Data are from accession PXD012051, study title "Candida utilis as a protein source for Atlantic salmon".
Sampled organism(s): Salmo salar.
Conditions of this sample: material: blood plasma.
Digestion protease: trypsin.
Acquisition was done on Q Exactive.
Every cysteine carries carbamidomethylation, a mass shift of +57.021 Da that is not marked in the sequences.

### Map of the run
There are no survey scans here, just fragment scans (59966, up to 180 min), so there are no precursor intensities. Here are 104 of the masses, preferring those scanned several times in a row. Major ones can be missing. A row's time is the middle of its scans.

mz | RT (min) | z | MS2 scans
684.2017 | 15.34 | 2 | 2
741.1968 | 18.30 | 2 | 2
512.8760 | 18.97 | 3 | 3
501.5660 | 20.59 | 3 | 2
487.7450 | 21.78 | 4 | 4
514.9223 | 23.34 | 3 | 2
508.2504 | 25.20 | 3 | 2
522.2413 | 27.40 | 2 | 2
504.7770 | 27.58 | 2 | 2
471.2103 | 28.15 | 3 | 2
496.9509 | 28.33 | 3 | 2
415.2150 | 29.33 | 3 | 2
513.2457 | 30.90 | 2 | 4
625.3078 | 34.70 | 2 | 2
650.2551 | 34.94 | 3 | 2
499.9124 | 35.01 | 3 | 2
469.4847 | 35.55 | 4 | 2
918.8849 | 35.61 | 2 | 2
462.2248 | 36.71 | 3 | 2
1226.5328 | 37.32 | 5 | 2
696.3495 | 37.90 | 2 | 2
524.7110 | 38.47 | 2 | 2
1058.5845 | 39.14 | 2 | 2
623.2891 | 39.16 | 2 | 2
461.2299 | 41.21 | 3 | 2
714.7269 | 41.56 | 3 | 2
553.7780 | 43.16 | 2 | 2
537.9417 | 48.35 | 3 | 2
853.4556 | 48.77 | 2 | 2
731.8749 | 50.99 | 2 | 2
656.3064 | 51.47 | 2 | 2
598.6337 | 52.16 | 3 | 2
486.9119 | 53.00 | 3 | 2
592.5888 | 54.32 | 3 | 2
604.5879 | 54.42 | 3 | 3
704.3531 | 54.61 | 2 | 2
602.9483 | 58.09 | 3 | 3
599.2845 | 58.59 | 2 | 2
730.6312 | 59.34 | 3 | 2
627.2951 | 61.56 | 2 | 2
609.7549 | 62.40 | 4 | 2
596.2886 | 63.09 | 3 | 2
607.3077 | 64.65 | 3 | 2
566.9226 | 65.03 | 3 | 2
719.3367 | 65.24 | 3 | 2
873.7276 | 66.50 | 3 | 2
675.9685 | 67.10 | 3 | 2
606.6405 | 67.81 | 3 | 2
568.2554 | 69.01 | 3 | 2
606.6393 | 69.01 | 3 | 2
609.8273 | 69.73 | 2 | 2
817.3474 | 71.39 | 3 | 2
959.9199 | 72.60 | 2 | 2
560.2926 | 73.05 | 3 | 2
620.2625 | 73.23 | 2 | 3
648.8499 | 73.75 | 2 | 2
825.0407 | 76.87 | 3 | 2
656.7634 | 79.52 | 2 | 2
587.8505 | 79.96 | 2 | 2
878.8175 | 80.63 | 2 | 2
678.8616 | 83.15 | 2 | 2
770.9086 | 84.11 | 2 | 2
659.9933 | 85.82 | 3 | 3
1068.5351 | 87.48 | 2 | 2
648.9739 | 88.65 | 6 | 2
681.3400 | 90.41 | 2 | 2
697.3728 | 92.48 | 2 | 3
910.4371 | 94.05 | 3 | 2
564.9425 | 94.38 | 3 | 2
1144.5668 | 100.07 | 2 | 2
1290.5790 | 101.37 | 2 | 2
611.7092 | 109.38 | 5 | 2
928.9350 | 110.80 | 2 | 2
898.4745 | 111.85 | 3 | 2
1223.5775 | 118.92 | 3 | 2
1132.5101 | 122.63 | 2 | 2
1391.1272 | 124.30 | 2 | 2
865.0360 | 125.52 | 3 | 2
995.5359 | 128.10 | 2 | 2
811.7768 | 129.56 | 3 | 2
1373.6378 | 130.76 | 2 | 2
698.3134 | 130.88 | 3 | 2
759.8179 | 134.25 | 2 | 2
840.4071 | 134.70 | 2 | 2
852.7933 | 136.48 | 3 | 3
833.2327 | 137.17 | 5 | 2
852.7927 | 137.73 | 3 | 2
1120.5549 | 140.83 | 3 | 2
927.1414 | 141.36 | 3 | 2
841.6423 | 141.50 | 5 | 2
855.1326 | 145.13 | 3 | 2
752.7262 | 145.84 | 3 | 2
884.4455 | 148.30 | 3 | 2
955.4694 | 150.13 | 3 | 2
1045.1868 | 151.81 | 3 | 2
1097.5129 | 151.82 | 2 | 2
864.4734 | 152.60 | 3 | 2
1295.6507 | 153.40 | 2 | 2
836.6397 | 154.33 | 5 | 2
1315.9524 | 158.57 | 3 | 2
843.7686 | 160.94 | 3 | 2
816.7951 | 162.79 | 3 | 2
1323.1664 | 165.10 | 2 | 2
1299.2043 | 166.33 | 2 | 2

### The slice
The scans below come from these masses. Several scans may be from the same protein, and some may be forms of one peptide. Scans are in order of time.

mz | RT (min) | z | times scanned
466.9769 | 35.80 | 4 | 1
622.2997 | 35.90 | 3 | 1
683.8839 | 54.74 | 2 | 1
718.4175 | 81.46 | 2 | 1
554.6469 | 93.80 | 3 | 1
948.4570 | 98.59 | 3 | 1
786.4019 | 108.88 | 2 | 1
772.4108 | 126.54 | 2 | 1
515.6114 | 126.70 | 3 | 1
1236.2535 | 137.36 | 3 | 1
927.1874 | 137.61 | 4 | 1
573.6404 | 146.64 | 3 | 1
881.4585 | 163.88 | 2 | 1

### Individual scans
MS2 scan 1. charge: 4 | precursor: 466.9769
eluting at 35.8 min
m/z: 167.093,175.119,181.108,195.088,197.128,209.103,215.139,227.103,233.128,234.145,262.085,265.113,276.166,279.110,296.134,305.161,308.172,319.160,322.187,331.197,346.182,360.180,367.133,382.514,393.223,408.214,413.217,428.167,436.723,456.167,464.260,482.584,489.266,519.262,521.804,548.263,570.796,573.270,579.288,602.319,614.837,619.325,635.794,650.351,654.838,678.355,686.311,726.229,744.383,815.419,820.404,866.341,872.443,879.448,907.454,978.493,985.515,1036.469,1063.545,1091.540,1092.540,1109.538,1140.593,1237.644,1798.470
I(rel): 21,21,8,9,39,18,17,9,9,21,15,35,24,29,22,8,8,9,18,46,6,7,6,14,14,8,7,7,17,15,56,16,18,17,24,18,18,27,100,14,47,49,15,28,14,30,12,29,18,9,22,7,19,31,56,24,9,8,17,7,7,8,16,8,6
Leading candidate: TCGTHAPYMRPVYPSK, very high
Protein: Ectonucleotide pyrophosphatase/phosphodiesterase family member 2 (enpp2l, A0ABM3E2E4)
Fragment matches: y2 = 234.145, y3 = 331.197, y8^2 = 489.266, y9 = 1140.593, y9^2 = 570.796, y10 = 1237.644, y10^2 = 619.325, y10^3 = 413.217, y11^2 = 654.838, y12^3 = 482.584, b2 = 262.085, b5^2 = 279.110, b12^2 = 686.311, int(GTH) = 296.134, int(CGTH) = 456.167, int(PYMR) = 548.263, int(PYMRPV) = 744.383

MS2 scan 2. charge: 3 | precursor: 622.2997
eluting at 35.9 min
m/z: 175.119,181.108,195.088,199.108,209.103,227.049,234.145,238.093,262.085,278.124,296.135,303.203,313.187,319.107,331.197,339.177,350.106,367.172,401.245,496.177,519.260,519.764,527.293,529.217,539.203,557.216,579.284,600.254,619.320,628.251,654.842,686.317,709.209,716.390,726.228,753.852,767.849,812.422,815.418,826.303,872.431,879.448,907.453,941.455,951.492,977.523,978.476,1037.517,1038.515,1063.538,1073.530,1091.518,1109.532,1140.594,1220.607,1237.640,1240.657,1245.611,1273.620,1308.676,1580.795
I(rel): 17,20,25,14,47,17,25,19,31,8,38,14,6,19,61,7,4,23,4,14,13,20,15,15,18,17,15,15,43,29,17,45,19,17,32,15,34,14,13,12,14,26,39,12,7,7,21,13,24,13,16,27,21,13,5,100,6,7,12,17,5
The same neutral mass as scan 1, in a different charge state and at about the same time. Recurring here: that scan's b2, b12^2, y2, y3, y9, y10, y10^2 and y11^2.
Leading candidate: TCGTHAPYMRPVYPSK, very high
Protein: Ectonucleotide pyrophosphatase/phosphodiesterase family member 2 (enpp2l, A0ABM3E2E4)
Fragment matches: y2 = 234.145, y3 = 331.197, y8 = 977.523, y9 = 1140.594, y10 = 1237.640, y10^2 = 619.320, y11 = 1308.676, y11^2 = 654.842, b2 = 262.085, b3 = 319.107, b5 = 557.216, b6 = 628.251, b12^2 = 686.317, b13^2 = 767.849, y3-H2O = 313.187, y10-NH3 = 1220.607, b5-H2O = 539.203, a5 = 529.217, a6 = 600.254, int(GTH-H2O) = 278.124, int(GTH) = 296.135, int(GTHA) = 367.172

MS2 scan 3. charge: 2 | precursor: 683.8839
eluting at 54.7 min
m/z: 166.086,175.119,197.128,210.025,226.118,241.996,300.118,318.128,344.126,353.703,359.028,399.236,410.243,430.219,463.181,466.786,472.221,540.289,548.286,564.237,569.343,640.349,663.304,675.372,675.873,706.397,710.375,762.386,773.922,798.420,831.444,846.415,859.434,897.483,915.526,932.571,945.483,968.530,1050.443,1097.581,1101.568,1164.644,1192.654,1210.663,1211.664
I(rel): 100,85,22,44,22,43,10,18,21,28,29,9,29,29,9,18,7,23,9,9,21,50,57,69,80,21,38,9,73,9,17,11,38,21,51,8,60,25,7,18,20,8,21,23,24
Leading candidate: RIEAVHLLMER, very high
Protein: a variant or close relative of Ectonucleotide pyrophosphatase/phosphodiesterase family member 2 (enpp2l, A0ABM3E2E4)
Fragment matches: y1 = 175.119, y4 = 548.286, y6 = 798.420, y7 = 897.483, y8 = 968.530, y9 = 1097.581, y10 = 1210.663, b3 = 399.236, b5 = 569.343, b6 = 706.397, b6^2 = 353.703, b7^2 = 410.243, b8 = 932.571, b8^2 = 466.786, b10 = 1192.654, y9-H2O^2 = 540.289, b8-NH3 = 915.526, precursor-NH3^2 = 675.372, precursor-NH3^2 iso1 = 675.873, y10 iso1 = 1211.664

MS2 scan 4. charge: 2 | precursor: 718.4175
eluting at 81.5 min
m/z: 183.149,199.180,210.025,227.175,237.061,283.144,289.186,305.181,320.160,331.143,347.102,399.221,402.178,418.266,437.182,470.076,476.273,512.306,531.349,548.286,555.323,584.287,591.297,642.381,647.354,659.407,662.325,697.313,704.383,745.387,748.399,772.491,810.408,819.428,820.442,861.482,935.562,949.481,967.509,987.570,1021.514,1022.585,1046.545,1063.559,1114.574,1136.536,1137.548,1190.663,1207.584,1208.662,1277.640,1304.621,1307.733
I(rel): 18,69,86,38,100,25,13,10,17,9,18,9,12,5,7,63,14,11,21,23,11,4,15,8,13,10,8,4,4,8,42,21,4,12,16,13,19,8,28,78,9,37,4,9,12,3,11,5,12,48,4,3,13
Leading candidate: KVWSYLQGTLLK, very high
Protein: Ectonucleotide pyrophosphatase/phosphodiesterase family member 2 (enpp2l, A0ABM3E2E4)
Fragment matches: y5 = 531.349, y6 = 659.407, y7 = 772.491, y8 = 935.562, y9 = 1022.585, y10 = 1208.662, y11 = 1307.733, b9 = 1063.559, y6-NH3 = 642.381, y10-H2O = 1190.663
Another precursor seems to contribute: GVYFFTYHLSAK (2+), giving y3 = 305.181, b3 = 320.160, y4 = 418.266, y5 = 555.323

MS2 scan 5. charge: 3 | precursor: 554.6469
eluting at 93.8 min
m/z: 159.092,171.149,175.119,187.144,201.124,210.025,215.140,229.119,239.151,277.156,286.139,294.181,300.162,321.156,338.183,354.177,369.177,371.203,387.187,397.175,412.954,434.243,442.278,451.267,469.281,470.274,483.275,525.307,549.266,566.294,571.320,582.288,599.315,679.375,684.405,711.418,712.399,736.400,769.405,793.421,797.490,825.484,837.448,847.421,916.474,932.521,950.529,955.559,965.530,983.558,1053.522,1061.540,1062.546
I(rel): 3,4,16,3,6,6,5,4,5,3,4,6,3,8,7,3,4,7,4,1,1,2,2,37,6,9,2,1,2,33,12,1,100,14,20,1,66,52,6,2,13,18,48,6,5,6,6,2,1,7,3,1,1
Leading candidate: VRDVEILTGLDLYR, very high
Protein: a variant or close relative of Ectonucleotide pyrophosphatase/phosphodiesterase family member 2 (enpp2l, A0ABM3E2E4)
Fragment matches: y1 = 175.119, y2 = 338.183, y3 = 451.267, y4 = 566.294, y5 = 679.375, y6 = 736.400, y7 = 837.448, y8 = 950.529, b3 = 371.203, b4 = 470.274, b5 = 599.315, b5^2 = 300.162, b6 = 712.399, b7 = 825.484, b9 = 983.558, y2-NH3 = 321.156, y3-NH3 = 434.243, y4-NH3 = 549.266, y8-H2O = 932.521, b2-NH3 = 239.151, b3-NH3 = 354.177, b5-NH3 = 582.288, b9-H2O^2 = 483.275, a4 = 442.278, a5 = 571.320, a6 = 684.405, a7 = 797.490, a9 = 955.559, int(LT-CO) = 187.144, int(VE-CO) = 201.124, int(LT) = 215.140, int(VE) = 229.119, int(LY) = 277.156, int(GLD) = 286.139, int(TGLD) = 387.187

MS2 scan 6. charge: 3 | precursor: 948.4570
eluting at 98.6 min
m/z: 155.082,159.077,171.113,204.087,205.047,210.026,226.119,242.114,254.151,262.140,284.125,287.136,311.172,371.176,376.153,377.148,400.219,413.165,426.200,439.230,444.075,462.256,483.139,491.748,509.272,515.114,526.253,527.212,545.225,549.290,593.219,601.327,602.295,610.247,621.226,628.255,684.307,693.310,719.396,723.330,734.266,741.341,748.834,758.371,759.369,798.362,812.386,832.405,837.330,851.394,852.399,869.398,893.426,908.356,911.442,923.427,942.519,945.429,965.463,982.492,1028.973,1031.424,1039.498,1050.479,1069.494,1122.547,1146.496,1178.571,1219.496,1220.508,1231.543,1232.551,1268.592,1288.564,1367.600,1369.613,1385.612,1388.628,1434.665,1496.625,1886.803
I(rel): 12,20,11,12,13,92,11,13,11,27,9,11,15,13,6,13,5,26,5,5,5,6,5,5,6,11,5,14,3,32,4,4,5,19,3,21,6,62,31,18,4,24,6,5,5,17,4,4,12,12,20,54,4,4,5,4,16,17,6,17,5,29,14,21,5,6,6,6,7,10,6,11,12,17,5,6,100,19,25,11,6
Leading candidate: none found

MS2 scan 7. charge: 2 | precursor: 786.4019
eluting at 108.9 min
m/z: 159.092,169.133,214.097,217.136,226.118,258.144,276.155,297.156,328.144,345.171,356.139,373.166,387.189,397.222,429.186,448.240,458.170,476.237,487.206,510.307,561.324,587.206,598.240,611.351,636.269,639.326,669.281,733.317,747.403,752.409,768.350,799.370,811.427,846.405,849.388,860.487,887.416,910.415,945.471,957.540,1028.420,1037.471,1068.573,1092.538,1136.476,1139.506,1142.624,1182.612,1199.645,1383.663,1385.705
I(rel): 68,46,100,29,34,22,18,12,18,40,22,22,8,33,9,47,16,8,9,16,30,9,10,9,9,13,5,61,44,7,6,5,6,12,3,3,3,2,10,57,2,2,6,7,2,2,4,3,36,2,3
Leading candidate: WWGGQPIWITAEK, very high
Protein: Ectonucleotide pyrophosphatase/phosphodiesterase family member 2 (enpp2l, A0ABM3E2E4)
Fragment matches: y2 = 276.155, y4 = 448.240, y5 = 561.324, y6 = 747.403, y7 = 860.487, y8 = 957.540, y10 = 1142.624, y11 = 1199.645, b2 = 373.166, b4 = 487.206, y2-H2O = 258.144, y9-NH3 = 1068.573, y11-NH3 = 1182.612, b5-NH3 = 598.240, a2 = 345.171, int(QP) = 226.118, int(PIW) = 397.222, int(WGGQ) = 429.186, int(PIWI) = 510.307, int(PIWIT) = 611.351, immonium W = 159.092

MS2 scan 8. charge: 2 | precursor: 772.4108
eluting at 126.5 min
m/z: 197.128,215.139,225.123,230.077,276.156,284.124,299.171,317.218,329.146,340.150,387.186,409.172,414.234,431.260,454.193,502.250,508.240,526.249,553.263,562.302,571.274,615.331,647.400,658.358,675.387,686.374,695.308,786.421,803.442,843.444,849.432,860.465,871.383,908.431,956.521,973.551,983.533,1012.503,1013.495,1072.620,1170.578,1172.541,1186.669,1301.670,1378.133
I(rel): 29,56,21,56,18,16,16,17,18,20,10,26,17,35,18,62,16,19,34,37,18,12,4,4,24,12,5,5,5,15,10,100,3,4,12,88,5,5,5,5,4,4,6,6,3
Leading candidate: EIDNVIGQLMNGLK, very high
Protein: Ectonucleotide pyrophosphatase/phosphodiesterase family member 2 (enpp2l, A0ABM3E2E4)
Fragment matches: y3 = 317.218, y4 = 431.260, y5 = 562.302, y6 = 675.387, y7 = 803.442, y8 = 860.465, y9 = 973.551, y10 = 1072.620, y11 = 1186.669, b5 = 571.274, y4-NH3 = 414.234, y6-NH3 = 658.358, y7-NH3 = 786.421, y8-NH3 = 843.444, y9-NH3 = 956.521, b2-H2O = 225.123, b3-H2O = 340.150, b4-H2O = 454.193, b5-H2O = 553.263, a2 = 215.139, int(DN) = 230.077, int(IGQ) = 299.171, int(DNV) = 329.146

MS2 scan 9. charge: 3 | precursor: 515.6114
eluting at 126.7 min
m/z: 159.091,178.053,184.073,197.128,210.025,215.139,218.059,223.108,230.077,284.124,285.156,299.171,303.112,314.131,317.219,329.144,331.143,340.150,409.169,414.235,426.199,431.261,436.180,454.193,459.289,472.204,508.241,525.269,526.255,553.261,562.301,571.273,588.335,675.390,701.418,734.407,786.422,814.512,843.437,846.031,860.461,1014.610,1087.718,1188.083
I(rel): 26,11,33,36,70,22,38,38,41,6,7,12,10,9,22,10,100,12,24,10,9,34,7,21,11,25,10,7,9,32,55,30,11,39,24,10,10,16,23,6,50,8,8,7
Leading candidate: EIDNVIGQLMNGLK via the M+1 peak, very high
Protein: Ectonucleotide pyrophosphatase/phosphodiesterase family member 2 (enpp2l, A0ABM3E2E4)
Fragment matches: y3 = 317.219, y4 = 431.261, y5 = 562.301, y6 = 675.390, y8 = 860.461, b4 = 472.204, b5 = 571.273, y4-NH3 = 414.235, y7-NH3 = 786.422, y8-NH3 = 843.437, b3-H2O = 340.150, b4-H2O = 454.193, b5-H2O = 553.261, a2 = 215.139, int(NGL) = 285.156, int(IGQ) = 299.171, int(MNG) = 303.112, int(DNV) = 329.144

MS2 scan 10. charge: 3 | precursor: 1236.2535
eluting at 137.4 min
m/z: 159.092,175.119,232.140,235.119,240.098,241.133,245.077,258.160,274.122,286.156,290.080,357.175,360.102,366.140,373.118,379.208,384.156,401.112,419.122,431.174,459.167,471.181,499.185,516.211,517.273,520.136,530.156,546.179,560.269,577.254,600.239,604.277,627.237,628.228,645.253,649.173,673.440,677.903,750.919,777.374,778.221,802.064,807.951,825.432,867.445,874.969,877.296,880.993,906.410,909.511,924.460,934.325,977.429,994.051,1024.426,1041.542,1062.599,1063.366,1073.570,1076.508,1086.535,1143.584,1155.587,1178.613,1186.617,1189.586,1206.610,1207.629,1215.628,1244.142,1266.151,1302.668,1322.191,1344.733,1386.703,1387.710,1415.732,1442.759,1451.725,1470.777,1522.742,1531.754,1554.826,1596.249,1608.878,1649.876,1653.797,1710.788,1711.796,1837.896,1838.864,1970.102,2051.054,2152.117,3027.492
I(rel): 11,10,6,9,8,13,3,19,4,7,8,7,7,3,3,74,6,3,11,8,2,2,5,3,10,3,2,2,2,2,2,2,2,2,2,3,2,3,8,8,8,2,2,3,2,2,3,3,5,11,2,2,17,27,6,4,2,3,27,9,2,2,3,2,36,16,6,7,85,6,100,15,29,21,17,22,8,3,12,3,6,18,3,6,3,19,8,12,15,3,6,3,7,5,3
Leading candidate: WVDDECEEITGPECPAGFIRPPLIMLSVDGFR via the M+1 peak, high
Protein: Ectonucleotide pyrophosphatase/phosphodiesterase family member 2 (enpp2l, A0ABM3E2E4)
Fragment matches: y1 = 175.119, y3 = 379.208, y8 = 924.460, y12 = 1344.733, y13^2 = 750.919, y15^2 = 880.993, y16^2 = 909.511, y19^2 = 1073.570, y21^2 = 1186.617, y24^2 = 1322.191, y25^2 = 1386.703, y30^2 = 1710.788, b2 = 286.156, b4 = 516.211, b5 = 645.253, b7 = 934.325, b8 = 1063.366, y22-NH3^2 = 1206.610, y27-NH3^2 = 1522.742, b5-H2O = 627.237, a2 = 258.160, int(DDE) = 360.102, int(ECE-H2O) = 401.112, int(ECE) = 419.122, int(DDEC) = 520.136, immonium W = 159.092

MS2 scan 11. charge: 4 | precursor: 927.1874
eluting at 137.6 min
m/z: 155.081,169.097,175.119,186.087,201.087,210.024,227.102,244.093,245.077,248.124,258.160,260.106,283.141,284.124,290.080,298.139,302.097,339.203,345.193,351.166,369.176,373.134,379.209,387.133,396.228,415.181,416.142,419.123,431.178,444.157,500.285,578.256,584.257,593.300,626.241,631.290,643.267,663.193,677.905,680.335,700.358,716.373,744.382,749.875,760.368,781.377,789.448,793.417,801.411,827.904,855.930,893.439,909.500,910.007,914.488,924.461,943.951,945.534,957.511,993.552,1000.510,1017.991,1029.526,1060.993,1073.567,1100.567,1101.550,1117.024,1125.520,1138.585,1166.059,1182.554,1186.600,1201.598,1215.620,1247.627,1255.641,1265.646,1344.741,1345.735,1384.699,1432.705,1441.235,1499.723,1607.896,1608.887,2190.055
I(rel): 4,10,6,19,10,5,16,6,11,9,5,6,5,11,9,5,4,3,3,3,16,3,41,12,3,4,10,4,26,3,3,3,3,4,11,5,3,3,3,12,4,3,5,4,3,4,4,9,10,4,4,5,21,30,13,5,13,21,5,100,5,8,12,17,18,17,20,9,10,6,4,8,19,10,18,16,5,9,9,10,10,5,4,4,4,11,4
Leading candidate: WVDDECEEITGPECPAGFIRPPLIMLSVDGFR, high
Protein: Ectonucleotide pyrophosphatase/phosphodiesterase family member 2 (enpp2l, A0ABM3E2E4)
Fragment matches: y1 = 175.119, y3 = 379.209, y5 = 593.300, y6 = 680.335, y7 = 793.417, y8 = 924.461, y12 = 1344.741, y16^2 = 909.500, y18^2 = 993.552, y19^2 = 1073.567, y21^2 = 1186.600, y23^2 = 1265.646, a2 = 258.160, int(GPE) = 284.124, int(PEC) = 387.133, int(ECE) = 419.123, int(GPEC) = 444.157, y16^2 iso1 = 910.007, y12 iso1 = 1345.735

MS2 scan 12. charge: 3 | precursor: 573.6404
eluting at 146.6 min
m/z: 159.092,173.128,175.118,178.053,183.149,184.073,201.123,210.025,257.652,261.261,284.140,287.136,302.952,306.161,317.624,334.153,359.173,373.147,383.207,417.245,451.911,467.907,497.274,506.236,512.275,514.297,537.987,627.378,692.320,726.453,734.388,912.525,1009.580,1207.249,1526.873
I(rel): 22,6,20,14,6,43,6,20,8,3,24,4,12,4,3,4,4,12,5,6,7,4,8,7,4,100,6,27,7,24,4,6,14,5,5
Leading candidate: AGTFFWPWVIPLER, very high
Protein: Ectonucleotide pyrophosphatase/phosphodiesterase family member 2 (enpp2l, A0ABM3E2E4)
Fragment matches: y1 = 175.118, y3 = 417.245, y4 = 514.297, y4^2 = 257.652, y5 = 627.378, y6 = 726.453, y7 = 912.525, y8 = 1009.580, y2-NH3 = 287.136, y4-NH3 = 497.274, b4-H2O = 359.173, b5-H2O = 506.236, b6-H2O = 692.320, int(WP) = 284.140, int(FW-CO) = 306.161, int(FW) = 334.153, int(PWV) = 383.207, immonium W = 159.092

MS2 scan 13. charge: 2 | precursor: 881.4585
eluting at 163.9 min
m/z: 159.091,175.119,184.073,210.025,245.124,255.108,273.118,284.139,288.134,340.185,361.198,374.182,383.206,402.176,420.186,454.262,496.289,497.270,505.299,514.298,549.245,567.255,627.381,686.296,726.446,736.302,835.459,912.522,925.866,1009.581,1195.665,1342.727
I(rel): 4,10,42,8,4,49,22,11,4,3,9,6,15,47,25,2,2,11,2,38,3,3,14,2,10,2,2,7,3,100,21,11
Against scan 12, the neutral mass is about 43.00 Da heavier. Shared peaks include scan 12's y1, y4, y5, y6, y7 and y8.
Leading candidate: [Carbamyl]-AGTFFWPWVIPLER, high
Protein: Ectonucleotide pyrophosphatase/phosphodiesterase family member 2 (enpp2l, A0ABM3E2E4)
Fragment matches: y1 = 175.119, y4 = 514.298, y5 = 627.381, y6 = 726.446, y7 = 912.522, y8 = 1009.581, y8^2 = 505.299, y9 = 1195.665, y10 = 1342.727, b3 = 273.118, b4 = 420.186, b5 = 567.255, y4-H2O = 496.289, y4-NH3 = 497.270, b3-H2O = 255.108, b4-H2O = 402.176, b5-H2O = 549.245, a3 = 245.124, int(WP) = 284.139, int(PLE) = 340.185, int(PWV) = 383.206, immonium W = 159.091

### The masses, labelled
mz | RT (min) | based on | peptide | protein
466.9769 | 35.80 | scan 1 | TCGTHAPYMRPVYPSK | enpp2l
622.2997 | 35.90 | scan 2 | TCGTHAPYMRPVYPSK | enpp2l
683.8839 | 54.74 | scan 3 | RIEAVHLLMER | a variant or close relative of enpp2l
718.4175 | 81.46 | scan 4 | KVWSYLQGTLLK | enpp2l
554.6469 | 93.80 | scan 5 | VRDVEILTGLDLYR | a variant or close relative of enpp2l
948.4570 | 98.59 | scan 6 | unassigned | -
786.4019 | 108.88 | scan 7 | WWGGQPIWITAEK | enpp2l
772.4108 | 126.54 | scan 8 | EIDNVIGQLMNGLK | enpp2l
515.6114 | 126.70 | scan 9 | EIDNVIGQLMNGLK via the M+1 peak | enpp2l
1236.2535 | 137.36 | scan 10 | WVDDECEEITGPECPAGFIRPPLIMLSVDGFR via the M+1 peak | enpp2l
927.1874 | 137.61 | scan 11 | WVDDECEEITGPECPAGFIRPPLIMLSVDGFR | enpp2l
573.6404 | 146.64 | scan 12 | AGTFFWPWVIPLER | enpp2l
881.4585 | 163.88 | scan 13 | [Carbamyl]-AGTFFWPWVIPLER | enpp2l

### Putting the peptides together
- Scans 1, 2, 3, 4, 5, 7, 8, 9, 10, 11, 12 and 13: 8 peptides of Ectonucleotide pyrophosphatase/phosphodiesterase family member 2 (enpp2l, A0ABM3E2E4) or of its close relatives.